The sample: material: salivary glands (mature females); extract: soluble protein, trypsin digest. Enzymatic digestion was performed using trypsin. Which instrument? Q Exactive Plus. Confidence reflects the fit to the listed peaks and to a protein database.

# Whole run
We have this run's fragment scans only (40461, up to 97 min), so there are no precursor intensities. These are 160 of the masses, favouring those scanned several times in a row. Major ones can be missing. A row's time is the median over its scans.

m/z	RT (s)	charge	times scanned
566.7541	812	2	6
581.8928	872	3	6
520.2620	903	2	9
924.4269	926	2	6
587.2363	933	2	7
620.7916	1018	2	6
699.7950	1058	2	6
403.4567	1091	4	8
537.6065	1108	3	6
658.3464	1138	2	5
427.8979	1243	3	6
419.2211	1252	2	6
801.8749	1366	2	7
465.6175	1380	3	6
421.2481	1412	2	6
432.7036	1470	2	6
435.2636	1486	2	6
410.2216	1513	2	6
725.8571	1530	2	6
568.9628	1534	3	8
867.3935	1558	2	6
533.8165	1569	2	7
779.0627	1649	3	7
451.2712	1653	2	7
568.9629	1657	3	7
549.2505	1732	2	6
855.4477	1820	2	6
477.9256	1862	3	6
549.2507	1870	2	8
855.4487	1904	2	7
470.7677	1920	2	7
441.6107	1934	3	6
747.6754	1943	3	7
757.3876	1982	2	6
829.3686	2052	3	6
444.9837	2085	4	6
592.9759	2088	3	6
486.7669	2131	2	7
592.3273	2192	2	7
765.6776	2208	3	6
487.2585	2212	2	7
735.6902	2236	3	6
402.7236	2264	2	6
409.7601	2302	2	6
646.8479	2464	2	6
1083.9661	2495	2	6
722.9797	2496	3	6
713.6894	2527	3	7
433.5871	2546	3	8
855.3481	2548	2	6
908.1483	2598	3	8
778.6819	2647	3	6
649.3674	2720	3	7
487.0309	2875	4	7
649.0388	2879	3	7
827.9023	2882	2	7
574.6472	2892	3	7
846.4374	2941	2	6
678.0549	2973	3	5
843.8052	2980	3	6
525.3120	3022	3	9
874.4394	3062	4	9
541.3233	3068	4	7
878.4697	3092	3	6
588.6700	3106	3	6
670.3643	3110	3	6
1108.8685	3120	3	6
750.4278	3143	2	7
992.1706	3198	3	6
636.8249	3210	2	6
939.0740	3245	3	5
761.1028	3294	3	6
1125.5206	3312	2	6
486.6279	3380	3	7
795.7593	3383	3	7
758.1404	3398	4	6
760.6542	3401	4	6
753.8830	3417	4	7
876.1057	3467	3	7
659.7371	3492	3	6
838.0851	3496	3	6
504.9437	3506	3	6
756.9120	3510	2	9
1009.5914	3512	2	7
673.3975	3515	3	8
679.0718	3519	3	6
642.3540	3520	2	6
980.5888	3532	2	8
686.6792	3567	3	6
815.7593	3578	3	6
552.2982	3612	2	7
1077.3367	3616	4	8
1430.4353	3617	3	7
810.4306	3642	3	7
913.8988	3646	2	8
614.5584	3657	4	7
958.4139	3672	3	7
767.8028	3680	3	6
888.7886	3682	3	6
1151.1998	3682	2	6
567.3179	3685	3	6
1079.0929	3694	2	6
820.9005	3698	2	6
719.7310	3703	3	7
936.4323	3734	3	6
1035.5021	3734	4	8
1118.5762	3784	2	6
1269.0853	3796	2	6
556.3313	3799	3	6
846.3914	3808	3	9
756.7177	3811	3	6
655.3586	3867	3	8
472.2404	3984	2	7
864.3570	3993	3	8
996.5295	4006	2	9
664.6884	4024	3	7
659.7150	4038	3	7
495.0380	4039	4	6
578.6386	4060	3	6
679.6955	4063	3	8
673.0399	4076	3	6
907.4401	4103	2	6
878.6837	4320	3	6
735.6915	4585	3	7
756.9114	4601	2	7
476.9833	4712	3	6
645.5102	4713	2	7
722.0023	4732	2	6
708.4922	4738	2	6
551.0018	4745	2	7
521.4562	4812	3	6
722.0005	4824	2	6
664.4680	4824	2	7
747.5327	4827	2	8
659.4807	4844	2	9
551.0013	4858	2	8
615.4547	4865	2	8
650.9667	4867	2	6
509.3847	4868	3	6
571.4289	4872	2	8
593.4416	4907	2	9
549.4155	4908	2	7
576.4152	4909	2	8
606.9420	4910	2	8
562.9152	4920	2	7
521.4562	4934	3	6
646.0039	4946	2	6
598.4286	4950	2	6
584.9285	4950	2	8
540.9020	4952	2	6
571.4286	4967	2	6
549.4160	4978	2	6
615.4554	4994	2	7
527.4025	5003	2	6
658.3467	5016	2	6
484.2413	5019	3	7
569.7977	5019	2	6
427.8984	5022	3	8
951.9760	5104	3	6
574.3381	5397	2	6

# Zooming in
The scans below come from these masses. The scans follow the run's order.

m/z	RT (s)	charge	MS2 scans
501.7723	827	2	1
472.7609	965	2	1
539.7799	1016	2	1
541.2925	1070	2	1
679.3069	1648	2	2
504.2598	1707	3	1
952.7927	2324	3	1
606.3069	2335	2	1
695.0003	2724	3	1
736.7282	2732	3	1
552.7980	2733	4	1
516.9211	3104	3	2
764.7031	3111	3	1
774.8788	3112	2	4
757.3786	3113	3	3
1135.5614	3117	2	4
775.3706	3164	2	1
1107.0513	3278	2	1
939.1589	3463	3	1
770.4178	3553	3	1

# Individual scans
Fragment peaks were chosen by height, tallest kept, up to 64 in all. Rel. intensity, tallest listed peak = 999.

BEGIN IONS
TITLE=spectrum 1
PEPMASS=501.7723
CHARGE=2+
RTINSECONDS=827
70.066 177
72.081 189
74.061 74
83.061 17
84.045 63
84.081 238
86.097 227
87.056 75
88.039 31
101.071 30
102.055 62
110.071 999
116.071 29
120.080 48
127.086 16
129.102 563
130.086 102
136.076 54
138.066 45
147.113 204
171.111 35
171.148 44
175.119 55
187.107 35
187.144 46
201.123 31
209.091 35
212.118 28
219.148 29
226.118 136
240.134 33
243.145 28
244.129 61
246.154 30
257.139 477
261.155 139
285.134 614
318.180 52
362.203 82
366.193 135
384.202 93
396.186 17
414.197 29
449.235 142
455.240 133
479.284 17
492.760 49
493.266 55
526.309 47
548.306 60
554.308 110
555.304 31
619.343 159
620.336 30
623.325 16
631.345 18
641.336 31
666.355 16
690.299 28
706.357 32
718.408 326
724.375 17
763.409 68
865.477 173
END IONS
What it could be:
* HFVAVSTNK (high, 99%)
Peak annotations:
mz,ion
72.081,imm V
74.061,imm T
84.081,imm K-NH3
87.056,imm N
110.071,imm H
120.080,imm F
129.102,y1-H2O
130.086,y1-NH3
147.113,y1
171.111,internal-VA
187.107,internal-VS
243.145,y2-H2O
244.129,y2-NH3
257.139,a2
261.155,y2
285.134,b2
318.180,internal-FVA
362.203,y3
366.193,b3-H2O
384.202,b3
449.235,y4
455.240,b4
526.309,a5
548.306,y5
554.308,b5
619.343,y6
623.325,b6-H2O
641.336,b6
718.408,y7
724.375,b7-H2O
865.477,y8

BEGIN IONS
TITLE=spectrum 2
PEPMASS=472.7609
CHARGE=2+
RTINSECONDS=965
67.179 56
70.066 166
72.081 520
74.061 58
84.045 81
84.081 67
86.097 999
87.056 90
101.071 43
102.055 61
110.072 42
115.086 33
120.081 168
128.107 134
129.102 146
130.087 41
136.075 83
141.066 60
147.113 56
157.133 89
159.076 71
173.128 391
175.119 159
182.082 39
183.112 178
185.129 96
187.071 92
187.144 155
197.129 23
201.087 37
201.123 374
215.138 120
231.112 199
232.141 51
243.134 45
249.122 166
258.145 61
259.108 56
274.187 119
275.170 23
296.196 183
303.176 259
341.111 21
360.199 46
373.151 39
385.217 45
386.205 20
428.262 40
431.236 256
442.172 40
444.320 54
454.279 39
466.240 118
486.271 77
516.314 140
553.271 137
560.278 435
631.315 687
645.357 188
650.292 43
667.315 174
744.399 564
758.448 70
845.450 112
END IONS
What it could be:
* VTLAEAQGR (high, 99%)
Peak annotations:
mz,ion
72.081,imm V
74.061,imm T
84.045,imm E-H2O
86.097,imm L/I
101.071,imm Q
102.055,imm E
157.133,internal-LA-CO
173.128,a2
175.119,y1
183.112,b2-H2O
185.129,internal-LA
187.144,internal-TL-CO
197.129,internal-TL-H2O
201.087,internal-AE
201.123,b2
215.138,internal-TL
232.141,y2
296.196,b3-H2O
360.199,y3
431.236,y4
560.278,y5
631.315,y6
744.399,y7
845.450,y8

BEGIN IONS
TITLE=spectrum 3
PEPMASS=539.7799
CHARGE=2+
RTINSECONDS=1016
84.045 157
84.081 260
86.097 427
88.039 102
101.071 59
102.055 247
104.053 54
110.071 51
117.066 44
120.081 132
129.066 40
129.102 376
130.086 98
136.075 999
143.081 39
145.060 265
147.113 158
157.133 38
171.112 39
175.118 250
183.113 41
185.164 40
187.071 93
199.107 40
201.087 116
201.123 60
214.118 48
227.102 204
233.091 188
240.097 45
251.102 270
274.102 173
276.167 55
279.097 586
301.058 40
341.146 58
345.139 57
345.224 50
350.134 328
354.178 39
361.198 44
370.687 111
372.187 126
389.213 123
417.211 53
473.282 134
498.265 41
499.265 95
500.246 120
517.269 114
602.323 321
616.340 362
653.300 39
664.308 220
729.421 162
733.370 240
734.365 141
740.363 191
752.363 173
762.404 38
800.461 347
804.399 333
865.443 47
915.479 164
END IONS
What it could be:
* YDALVQQNK (high, 99%)
Peak annotations:
mz,ion
84.045,imm Q-NH3
84.081,imm K-NH3
86.097,imm L/I
88.039,imm D
101.071,imm Q
129.102,y1-H2O
130.086,y1-NH3
136.075,imm Y
147.113,y1
187.071,internal-DA
251.102,a2
279.097,b2
350.134,b3
372.187,y3-NH3
389.213,y3
499.265,y4-H2O
500.246,y4-NH3
517.269,y4
616.340,y5
729.421,y6
800.461,y7
915.479,y8

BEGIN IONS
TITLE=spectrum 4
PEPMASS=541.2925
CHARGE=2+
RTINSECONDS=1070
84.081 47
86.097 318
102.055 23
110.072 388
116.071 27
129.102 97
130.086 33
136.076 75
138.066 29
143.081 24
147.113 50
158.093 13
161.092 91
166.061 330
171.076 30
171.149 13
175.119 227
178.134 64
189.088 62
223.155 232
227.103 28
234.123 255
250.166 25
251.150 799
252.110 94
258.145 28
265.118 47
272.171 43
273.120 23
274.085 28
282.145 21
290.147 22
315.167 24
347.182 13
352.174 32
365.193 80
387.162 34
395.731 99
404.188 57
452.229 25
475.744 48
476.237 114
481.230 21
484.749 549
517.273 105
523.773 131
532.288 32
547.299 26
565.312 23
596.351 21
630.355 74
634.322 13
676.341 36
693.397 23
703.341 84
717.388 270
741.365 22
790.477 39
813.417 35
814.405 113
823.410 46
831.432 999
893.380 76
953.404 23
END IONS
What it could be:
* LHNSLLNDR (high, 99%)
Peak annotations:
mz,ion
86.097,imm L/I
110.072,imm H
158.093,y1-NH3
175.119,y1
223.155,a2
251.150,b2
252.110,internal-HN
273.120,y2-NH3
290.147,y2
315.167,internal-NSL
347.182,b3-H2O
365.193,b3
387.162,y3-NH3
404.188,y3
452.229,b4
475.744,y8-H2O 2+
476.237,y8-NH3 2+
484.749,y8 2+
517.273,y4
532.288,p-H2O 2+
547.299,b5-H2O
565.312,b5
630.355,y5
717.388,y6
813.417,y7-H2O
814.405,y7-NH3
831.432,y7

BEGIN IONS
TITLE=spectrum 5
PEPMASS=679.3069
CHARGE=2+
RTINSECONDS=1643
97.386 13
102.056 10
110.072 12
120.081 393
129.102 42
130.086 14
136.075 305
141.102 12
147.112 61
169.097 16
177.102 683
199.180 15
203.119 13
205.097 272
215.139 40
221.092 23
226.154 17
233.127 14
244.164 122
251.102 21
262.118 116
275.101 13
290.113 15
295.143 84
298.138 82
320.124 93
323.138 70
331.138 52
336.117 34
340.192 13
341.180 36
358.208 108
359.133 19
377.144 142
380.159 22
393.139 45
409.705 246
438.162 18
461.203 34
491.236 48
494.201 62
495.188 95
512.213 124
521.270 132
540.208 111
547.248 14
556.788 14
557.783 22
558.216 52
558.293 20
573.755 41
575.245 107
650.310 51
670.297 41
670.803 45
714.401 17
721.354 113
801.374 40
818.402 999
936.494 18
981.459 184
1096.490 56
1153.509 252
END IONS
What it could be:
* GFGDYPAEYNPK (high, 99%)
Peak annotations:
mz,ion
102.056,imm E
120.081,imm F
129.102,y1-H2O
130.086,y1-NH3
136.075,imm Y
141.102,internal-PA-CO
147.112,y1
169.097,internal-PA
177.102,a2
205.097,b2
226.154,y2-H2O
244.164,y2
262.118,b3
298.138,internal-PAE
320.124,internal-FGD
336.117,internal-GDY
341.180,y3-NH3
358.208,y3
359.133,b4-H2O
377.144,b4
409.705,y7 2+
461.203,internal-YPAE
491.236,y8 2+
512.213,a5
521.270,y4
540.208,b5
575.245,internal-PAEYN
650.310,y5
670.297,p-H2O 2+
670.803,p-H2O 2+ 13C
721.354,y6
801.374,y7-NH3
818.402,y7
981.459,y8
1096.490,y9
1153.509,y10

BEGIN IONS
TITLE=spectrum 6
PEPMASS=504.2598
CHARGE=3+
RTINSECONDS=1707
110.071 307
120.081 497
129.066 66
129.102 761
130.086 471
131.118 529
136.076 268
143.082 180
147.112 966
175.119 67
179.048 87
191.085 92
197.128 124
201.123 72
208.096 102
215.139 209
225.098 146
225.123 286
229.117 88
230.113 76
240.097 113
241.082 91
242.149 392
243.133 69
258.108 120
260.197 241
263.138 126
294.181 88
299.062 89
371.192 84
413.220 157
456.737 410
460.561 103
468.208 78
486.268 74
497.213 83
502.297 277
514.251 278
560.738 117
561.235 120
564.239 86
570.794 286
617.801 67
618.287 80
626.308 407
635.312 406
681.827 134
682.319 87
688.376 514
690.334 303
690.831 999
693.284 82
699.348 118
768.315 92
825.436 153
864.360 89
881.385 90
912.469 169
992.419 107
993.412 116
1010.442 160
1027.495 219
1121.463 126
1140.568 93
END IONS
What it could be:
* IQELDSHWNQLK (high, 99%)
Peak annotations:
mz,ion
110.071,imm H
129.102,y1-H2O
130.086,y1-NH3
147.112,y1
201.123,internal-LD-CO
215.139,internal-EL-CO
225.098,internal-SH
225.123,b2-NH3
229.117,internal-LD
230.113,internal-QE-CO
240.097,internal-QE-H2O
242.149,b2
243.133,internal-EL
258.108,internal-QE
260.197,y2
371.192,b3
413.220,y6 2+
456.737,y7 2+
502.297,y4
514.251,y8 2+
570.794,y9 2+
626.308,y10-H2O 2+
635.312,y10 2+
688.376,y5
690.334,y11-H2O 2+
690.831,y11-NH3 2+
699.348,y11 2+
825.436,y6
912.469,y7
1027.495,y8
1140.568,y9

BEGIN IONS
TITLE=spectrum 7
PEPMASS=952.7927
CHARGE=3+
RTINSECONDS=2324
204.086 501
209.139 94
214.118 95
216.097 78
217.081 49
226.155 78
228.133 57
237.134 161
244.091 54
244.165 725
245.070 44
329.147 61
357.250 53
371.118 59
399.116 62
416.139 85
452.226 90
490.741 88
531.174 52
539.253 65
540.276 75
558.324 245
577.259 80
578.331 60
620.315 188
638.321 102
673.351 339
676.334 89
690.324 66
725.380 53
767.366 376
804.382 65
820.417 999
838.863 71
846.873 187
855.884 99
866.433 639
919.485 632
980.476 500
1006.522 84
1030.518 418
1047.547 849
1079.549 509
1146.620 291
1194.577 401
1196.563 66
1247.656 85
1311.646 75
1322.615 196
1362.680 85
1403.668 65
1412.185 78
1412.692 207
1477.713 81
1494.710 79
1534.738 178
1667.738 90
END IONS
What it could be:
* SQVHSVEVNVDQGDDTVQVFDSNLPK (high, 99%)
Peak annotations:
mz,ion
209.139,internal-VH-CO
214.118,internal-VN
216.097,b2
217.081,internal-DT
226.155,y2-H2O
228.133,internal-QV
237.134,internal-VH
244.091,internal-DQ
244.165,y2
329.147,internal-NVD
357.250,y3
416.139,internal-DQGD
452.226,b4
490.741,b9 2+
539.253,b5
540.276,b10 2+
558.324,y5
620.315,b6-H2O
638.321,b6
673.351,y6
690.324,b13 2+
767.366,b7
820.417,y7
846.873,b16-H2O 2+
855.884,b16 2+
866.433,b8
919.485,y8
980.476,b9
1030.518,y9-NH3
1047.547,y9
1079.549,b10
1146.620,y10
1194.577,b11
1247.656,y11
1322.615,b12
1362.680,y12
1477.713,y13
1534.738,y14

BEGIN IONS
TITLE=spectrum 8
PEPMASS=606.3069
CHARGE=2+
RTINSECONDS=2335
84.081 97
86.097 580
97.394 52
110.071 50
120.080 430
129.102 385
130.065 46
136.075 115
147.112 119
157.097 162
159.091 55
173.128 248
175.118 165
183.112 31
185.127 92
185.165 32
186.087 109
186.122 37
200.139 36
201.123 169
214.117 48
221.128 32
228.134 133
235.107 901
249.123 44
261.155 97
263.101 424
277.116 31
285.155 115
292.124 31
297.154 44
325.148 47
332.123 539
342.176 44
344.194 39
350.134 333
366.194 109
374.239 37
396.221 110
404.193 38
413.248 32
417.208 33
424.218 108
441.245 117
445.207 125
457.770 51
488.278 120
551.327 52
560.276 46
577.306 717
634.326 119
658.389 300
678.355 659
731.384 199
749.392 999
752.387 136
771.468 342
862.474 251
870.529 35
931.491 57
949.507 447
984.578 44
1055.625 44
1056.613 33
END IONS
What it could be:
* DFSLATPTGFR (high, 99%)
Peak annotations:
mz,ion
86.097,imm L/I
120.080,imm F
173.128,internal-SL-CO
175.118,y1
183.112,internal-SL-H2O
185.127,internal-LA
201.123,internal-SL
235.107,a2
263.101,b2
332.123,b3-H2O
350.134,b3
366.194,y7-H2O 2+
445.207,b4-H2O
560.276,y5-NH3
577.306,y5
678.355,y6
731.384,y7-H2O
749.392,y7
862.474,y8
931.491,y9-H2O
949.507,y9

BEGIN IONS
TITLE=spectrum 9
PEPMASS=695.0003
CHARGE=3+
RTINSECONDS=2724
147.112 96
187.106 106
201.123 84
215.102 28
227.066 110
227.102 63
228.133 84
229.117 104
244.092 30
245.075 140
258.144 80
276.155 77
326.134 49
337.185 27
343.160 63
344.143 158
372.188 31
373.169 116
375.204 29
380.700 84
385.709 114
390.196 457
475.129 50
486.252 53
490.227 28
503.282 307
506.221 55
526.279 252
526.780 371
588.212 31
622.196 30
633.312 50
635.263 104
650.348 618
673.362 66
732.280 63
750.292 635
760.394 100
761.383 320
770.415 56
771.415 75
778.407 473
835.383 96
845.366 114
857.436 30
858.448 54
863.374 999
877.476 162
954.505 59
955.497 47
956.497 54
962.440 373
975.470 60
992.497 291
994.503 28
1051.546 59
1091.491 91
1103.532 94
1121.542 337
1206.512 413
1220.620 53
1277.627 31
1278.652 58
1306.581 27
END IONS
What it could be:
* KFDDEDIVEDVQFLNEK (high, 99%)
Peak annotations:
mz,ion
147.112,y1
187.106,internal-DV-CO
201.123,internal-DI-CO
215.102,internal-DV
227.066,internal-DE-H2O
228.133,internal-VQ
229.117,internal-DI
244.092,internal-NE
245.075,internal-DE
258.144,y2-H2O
276.155,y2
326.134,internal-VED-H2O
343.160,internal-DVQ
344.143,internal-VED
372.188,y3-H2O
373.169,y3-NH3
375.204,internal-VQF
380.700,y6-H2O 2+
390.196,y3
475.129,internal-DDED
486.252,y4-NH3
490.227,internal-DVQF
503.282,y4
506.221,b4
635.263,b5
650.348,y5
732.280,b6-H2O
750.292,b6
760.394,y6-H2O
761.383,y6-NH3
778.407,y6
835.383,a7
845.366,b7-H2O
863.374,b7
877.476,y7
962.440,b8
975.470,y8-NH3
992.497,y8
1091.491,b9
1103.532,y9-H2O
1121.542,y9
1206.512,b10
1220.620,y10

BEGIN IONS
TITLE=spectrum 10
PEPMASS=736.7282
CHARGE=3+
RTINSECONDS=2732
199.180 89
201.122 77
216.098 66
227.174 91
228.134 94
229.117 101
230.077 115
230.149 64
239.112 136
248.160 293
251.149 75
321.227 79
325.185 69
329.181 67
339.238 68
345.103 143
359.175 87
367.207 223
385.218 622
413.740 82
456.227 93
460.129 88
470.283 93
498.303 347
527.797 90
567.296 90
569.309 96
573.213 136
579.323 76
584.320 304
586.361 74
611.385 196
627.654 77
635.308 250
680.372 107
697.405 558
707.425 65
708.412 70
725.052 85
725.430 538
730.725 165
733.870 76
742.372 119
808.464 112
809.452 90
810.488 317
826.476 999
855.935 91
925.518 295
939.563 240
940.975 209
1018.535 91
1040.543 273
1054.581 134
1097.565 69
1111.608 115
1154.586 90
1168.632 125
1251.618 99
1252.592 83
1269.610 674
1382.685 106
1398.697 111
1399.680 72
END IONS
What it could be: unknown

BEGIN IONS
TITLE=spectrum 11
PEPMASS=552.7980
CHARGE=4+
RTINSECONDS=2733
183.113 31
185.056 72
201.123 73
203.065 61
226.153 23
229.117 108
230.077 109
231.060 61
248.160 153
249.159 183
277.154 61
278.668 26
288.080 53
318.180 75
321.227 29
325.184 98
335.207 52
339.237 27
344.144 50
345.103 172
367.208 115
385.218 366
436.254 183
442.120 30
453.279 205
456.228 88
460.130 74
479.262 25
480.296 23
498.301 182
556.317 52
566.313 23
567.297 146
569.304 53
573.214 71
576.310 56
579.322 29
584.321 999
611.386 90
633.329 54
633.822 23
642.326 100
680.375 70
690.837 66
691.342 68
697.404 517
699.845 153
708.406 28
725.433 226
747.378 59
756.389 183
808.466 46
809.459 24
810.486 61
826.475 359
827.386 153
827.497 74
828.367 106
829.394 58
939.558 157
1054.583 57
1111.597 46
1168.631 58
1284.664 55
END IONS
What it could be: unassigned

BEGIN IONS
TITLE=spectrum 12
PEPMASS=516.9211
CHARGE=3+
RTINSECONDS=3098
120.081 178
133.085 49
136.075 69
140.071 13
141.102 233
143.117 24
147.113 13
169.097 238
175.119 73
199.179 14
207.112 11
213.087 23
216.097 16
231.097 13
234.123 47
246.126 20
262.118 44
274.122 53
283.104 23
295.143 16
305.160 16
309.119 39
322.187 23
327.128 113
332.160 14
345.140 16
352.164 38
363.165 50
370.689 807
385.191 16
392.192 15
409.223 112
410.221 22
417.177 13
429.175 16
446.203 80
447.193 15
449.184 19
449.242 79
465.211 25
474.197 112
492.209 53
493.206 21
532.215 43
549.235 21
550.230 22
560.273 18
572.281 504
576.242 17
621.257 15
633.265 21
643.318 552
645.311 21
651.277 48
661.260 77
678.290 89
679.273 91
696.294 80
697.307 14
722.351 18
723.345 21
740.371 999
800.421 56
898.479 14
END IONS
What it could be:
* ETNFFGIPAYSFR (high, 99%)
Peak annotations:
mz,ion
120.081,imm F
136.075,imm Y
141.102,internal-PA-CO
169.097,internal-PA
175.119,y1
213.087,b2-H2O
216.097,internal-TN
231.097,b2
234.123,internal-NF-CO
262.118,internal-NF
295.143,internal-FF
305.160,y2-NH3
322.187,y2
327.128,b3-H2O
332.160,internal-PAY
345.140,b3
352.164,internal-FFG
363.165,internal-TNF
370.689,y6 2+
392.192,y3-NH3
409.223,y3
474.197,b4-H2O
492.209,b4
572.281,y4
643.318,y5
678.290,b6-H2O
679.273,b6-NH3
696.294,b6
723.345,y6-NH3
740.371,y6

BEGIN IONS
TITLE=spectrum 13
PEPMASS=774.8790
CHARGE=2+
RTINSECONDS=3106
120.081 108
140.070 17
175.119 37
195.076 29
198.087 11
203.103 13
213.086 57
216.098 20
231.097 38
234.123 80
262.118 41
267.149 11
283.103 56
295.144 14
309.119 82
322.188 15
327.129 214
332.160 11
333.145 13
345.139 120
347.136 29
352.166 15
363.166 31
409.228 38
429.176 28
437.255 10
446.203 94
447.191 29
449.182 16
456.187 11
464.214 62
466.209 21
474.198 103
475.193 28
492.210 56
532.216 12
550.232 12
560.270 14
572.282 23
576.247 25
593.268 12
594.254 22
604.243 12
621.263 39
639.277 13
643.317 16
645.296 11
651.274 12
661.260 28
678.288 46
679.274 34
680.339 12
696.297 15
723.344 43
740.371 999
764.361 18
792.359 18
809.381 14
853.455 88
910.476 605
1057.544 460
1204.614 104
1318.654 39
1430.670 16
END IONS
The same neutral mass as scan 12, in a different charge state and at about the same time. The peaks in common include that scan's b3, b4, b6, y1, y2, y4, y5 and y6.
What it could be:
* ETNFFGIPAYSFR (high, 99%)
Peak annotations:
mz,ion
120.081,imm F
175.119,y1
198.087,internal-TN-H2O
203.103,a2
213.086,b2-H2O
216.098,internal-TN
231.097,b2
234.123,internal-NF-CO
262.118,internal-NF
267.149,internal-FF-CO
295.144,internal-FF
322.188,y2
327.129,b3-H2O
332.160,internal-PAY
345.139,b3
352.166,internal-FFG
363.166,internal-TNF
464.214,a4
466.209,internal-NFFG
474.198,b4-H2O
492.210,b4
572.282,y4
621.263,b5-H2O
639.277,b5
643.317,y5
678.288,b6-H2O
679.274,b6-NH3
696.297,b6
723.344,y6-NH3
740.371,y6
792.359,b7-NH3
809.381,b7
853.455,y7
910.476,y8
1057.544,y9
1204.614,y10
1318.654,y11

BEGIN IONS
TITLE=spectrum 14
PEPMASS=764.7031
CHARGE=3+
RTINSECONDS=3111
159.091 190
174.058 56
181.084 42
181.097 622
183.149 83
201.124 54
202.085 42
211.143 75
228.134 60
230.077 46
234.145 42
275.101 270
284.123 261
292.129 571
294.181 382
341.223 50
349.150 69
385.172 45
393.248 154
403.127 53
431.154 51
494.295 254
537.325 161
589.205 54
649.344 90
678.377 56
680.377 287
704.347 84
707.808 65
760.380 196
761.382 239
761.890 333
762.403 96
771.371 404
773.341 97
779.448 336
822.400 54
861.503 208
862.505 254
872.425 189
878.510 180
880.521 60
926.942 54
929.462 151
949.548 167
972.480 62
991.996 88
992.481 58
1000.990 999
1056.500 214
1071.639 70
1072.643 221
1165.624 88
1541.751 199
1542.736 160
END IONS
What it could be:
* YQGSLTTPPC(+57.02)SEAVVWTVFK with a sodium ion in place of a proton (+21.982 Da) (unlocalised) (fairly high, 90%)
Peak annotations:
mz,ion
159.091,imm W
201.124,internal-SL
275.101,b2-NH3
292.129,b2
294.181,y2
349.150,b3
393.248,y3
494.295,y4
680.377,y5
771.371,y13 2+
779.448,y6
872.425,y15 2+
878.510,y7
949.548,y8
972.480,y17 2+
991.996,y18-H2O 2+
992.481,y18-NH3 2+
1000.990,y18 2+
1056.500,y19-NH3 2+
1541.751,y13

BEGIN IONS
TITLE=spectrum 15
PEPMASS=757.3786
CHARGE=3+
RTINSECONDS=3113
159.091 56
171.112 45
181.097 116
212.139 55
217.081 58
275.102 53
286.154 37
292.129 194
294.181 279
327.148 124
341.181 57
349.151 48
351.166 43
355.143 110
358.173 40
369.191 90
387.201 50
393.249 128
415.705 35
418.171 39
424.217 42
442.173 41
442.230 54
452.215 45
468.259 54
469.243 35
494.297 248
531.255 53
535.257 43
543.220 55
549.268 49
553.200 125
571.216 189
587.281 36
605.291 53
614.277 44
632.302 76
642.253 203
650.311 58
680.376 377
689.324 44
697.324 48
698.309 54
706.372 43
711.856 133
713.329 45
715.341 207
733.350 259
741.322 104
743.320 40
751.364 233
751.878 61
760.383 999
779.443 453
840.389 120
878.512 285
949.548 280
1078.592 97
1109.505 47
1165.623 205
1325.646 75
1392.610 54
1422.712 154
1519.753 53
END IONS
Relative to scan 14, the neutral mass is about 21.97 Da lighter. Shared peaks include that scan's b3, y2, y3, y4, y5, y6, y7 and y8. Shifted by that mass, divided by the ion's charge: scan 14's y13 to 1519.753, y13 2+ to 760.383.
What it could be:
* YQGSLTTPPC(+57.02)SEAVVWTVFK (high, 99%)
Peak annotations:
mz,ion
159.091,imm W
171.112,internal-AV
217.081,internal-SE
275.102,b2-NH3
286.154,internal-VW
292.129,b2
294.181,y2
349.151,b3
355.143,internal-PPC(+57.02)
369.191,internal-VWT-H2O
387.201,internal-VWT
393.249,y3
418.171,b4-H2O
442.173,internal-PPC(+57.02)S
494.297,y4
531.255,b5-H2O
549.268,b5
571.216,internal-PPC(+57.02)SE
632.302,b6-H2O
642.253,internal-PPC(+57.02)SEA
650.311,b6
680.376,y5
711.856,y12 2+
733.350,b7-H2O
751.364,b7
760.383,y13 2+
779.443,y6
878.512,y7
949.548,y8
1078.592,y9
1165.623,y10
1325.646,y11
1392.610,b13
1422.712,y12
1519.753,y13

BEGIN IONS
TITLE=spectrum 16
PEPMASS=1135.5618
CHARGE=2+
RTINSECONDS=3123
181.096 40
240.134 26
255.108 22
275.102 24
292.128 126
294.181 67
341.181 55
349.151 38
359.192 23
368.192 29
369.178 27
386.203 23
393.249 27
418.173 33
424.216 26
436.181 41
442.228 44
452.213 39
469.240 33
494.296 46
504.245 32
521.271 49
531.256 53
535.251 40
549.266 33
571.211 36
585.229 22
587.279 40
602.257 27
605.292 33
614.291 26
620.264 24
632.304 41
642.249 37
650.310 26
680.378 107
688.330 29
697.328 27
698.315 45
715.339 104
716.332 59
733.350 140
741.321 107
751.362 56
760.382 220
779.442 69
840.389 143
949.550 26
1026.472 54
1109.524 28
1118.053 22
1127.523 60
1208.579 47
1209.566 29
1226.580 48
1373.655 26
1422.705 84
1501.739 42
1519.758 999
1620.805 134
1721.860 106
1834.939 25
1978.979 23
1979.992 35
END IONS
Same neutral mass as scan 15, in a different charge state and at about the same time. Recurring here: scan 15's y3, y4, y5, y6, y8, y12, y13 and y13 2+.
What it could be:
* YQGSLTTPPC(+57.02)SEAVVWTVFK (high, 99%)
Peak annotations:
mz,ion
275.102,b2-NH3
292.128,b2
294.181,y2
349.151,b3
359.192,internal-GSLT
386.203,internal-QGSL
393.249,y3
418.173,b4-H2O
436.181,b4
494.296,y4
521.271,a5
531.256,b5-H2O
549.266,b5
632.304,b6-H2O
642.249,internal-PPC(+57.02)SEA
650.310,b6
680.378,y5
733.350,b7-H2O
751.362,b7
760.382,y13 2+
779.442,y6
949.550,y8
1422.705,y12
1501.739,y13-H2O
1519.758,y13
1620.805,y14
1721.860,y15
1834.939,y16
1978.979,y18
1979.992,y18 13C

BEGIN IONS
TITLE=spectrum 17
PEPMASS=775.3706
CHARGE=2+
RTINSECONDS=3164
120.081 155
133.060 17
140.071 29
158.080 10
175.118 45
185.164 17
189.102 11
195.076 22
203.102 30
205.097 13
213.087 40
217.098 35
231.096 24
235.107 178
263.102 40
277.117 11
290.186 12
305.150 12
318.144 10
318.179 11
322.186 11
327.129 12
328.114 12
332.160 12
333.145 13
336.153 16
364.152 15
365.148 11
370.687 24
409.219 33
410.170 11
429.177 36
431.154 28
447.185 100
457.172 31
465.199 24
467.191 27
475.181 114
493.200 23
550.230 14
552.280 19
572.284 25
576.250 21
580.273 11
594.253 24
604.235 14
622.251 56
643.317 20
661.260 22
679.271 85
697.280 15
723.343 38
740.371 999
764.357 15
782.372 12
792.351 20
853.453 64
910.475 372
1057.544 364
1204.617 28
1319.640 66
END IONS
Relative to scan 13, the neutral mass is about 0.98 Da heavier. The peaks in common include scan 13's y2, y4, y5, y6, y7, y8, y9 and y10. Moved by the same mass: that scan's b6 to 697.280, y11 to 1319.640.
What it could be:
* ETN(+0.98)FFGIPAYSFR (high, 98%)
Peak annotations:
mz,ion
120.081,imm F
175.118,y1
203.102,a2
205.097,internal-FG
213.087,b2-H2O
231.096,b2
235.107,internal-AY
263.102,internal-N(+0.98)F
318.179,internal-FGI
322.186,y2
328.114,b3-H2O
332.160,internal-PAY
364.152,internal-TN(+0.98)F
370.687,y6 2+
409.219,y3
410.170,internal-N(+0.98)FF
467.191,internal-N(+0.98)FFG
475.181,b4-H2O
572.284,y4
622.251,b5-H2O
643.317,y5
679.271,b6-H2O
697.280,b6
723.343,y6-NH3
740.371,y6
792.351,b7-H2O
853.453,y7
910.475,y8
1057.544,y9
1204.617,y10
1319.640,y11

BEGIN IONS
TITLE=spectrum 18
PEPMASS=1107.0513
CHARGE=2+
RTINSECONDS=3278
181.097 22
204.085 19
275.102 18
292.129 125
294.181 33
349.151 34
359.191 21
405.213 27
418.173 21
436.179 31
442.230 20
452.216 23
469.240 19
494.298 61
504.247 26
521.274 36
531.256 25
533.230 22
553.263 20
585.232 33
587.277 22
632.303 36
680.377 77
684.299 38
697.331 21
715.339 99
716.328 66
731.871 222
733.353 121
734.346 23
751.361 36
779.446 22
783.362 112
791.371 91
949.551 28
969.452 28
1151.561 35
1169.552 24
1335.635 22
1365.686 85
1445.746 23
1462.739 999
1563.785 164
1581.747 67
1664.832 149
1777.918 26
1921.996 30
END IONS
Compared with scan 16, the neutral mass is about 57.02 Da lighter. The peaks in common include scan 16's b3, b4, b7, y2, y4, y5, y6 and y8. Shifted by that mass, divided by the ion's charge: scan 16's y12 to 1365.686, y13 to 1462.739, y13 2+ to 731.871, y14 to 1563.785, y15 to 1664.832.
What it could be:
* YQGSLTTPPCSEAVVWTVFK (high, 99%)
Peak annotations:
mz,ion
275.102,b2-NH3
292.129,b2
294.181,y2
349.151,b3
359.191,internal-GSLT
418.173,b4-H2O
436.179,b4
494.298,y4
531.256,b5-H2O
585.232,internal-PPCSEA
632.303,b6-H2O
680.377,y5
731.871,y13 2+
733.353,b7-H2O
751.361,b7
779.446,y6
949.551,y8
1365.686,y12
1462.739,y13
1563.785,y14
1664.832,y15
1777.918,y16

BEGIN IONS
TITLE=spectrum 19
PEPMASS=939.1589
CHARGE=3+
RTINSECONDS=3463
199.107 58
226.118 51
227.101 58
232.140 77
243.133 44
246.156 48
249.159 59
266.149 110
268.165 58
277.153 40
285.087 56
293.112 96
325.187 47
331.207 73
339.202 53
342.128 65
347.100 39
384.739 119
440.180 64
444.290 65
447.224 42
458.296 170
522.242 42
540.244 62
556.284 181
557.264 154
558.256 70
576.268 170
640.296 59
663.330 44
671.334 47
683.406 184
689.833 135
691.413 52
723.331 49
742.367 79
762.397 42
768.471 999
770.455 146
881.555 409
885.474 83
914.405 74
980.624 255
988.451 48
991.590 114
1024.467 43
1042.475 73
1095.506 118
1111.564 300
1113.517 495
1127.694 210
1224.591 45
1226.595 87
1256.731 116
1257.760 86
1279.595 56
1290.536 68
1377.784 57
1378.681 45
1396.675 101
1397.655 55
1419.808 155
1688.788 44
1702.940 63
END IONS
What it could be:
* TPAGGSSLAGDQAPSVYEFVLPQVIVGR (high, 99%)
Peak annotations:
mz,ion
199.107,b2
226.118,internal-PQ
232.140,y2
293.112,internal-YE
325.187,internal-PQV
331.207,y3
339.202,internal-LPQ
384.739,y7 2+
440.180,internal-YEF
444.290,y4
447.224,internal-PSVY
540.244,b7-H2O
558.256,b7
576.268,internal-PSVYE
671.334,b8
723.331,internal-PSVYEF
742.367,b9
768.471,y7
881.555,y8
914.405,b11
980.624,y9
1024.467,b12-H2O
1042.475,b12
1095.506,b13-H2O
1113.517,b13
1127.694,y10
1256.731,y11
1279.595,b15-H2O
1396.675,b16
1419.808,y12
1688.788,b18
1702.940,y15

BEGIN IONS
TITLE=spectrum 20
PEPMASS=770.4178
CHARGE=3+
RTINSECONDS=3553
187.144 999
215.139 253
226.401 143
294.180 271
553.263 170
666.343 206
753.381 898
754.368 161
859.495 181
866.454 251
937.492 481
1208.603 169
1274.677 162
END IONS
What it could be:
* SVKPQILSTFGDVALSIGSDFK (fairly high, 90%)
Peak annotations:
mz,ion
294.180,y2
553.263,y5
666.343,y6
753.381,y7
866.454,y8
937.492,y9
1208.603,y12

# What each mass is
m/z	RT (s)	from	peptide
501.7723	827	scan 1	HFVAVSTNK
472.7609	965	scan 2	VTLAEAQGR
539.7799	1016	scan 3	YDALVQQNK
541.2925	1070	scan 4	LHNSLLNDR
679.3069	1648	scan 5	GFGDYPAEYNPK
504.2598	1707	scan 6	IQELDSHWNQLK
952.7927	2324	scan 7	SQVHSVEVNVDQGDDTVQVFDSNLPK
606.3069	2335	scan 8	DFSLATPTGFR
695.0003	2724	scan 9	KFDDEDIVEDVQFLNEK
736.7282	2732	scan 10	unknown
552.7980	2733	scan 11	unknown
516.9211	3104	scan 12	ETNFFGIPAYSFR
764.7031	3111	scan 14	YQGSLTTPPC(+57.02)SEAVVWTVFK, carrying a sodium ion in place of a proton (+21.982 Da) at an undetermined site
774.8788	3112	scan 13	ETNFFGIPAYSFR
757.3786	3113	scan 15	YQGSLTTPPC(+57.02)SEAVVWTVFK
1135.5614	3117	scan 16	YQGSLTTPPC(+57.02)SEAVVWTVFK
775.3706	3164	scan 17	ETN(+0.98)FFGIPAYSFR
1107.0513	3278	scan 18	YQGSLTTPPCSEAVVWTVFK
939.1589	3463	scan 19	TPAGGSSLAGDQAPSVYEFVLPQVIVGR
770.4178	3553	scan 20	SVKPQILSTFGDVALSIGSDFK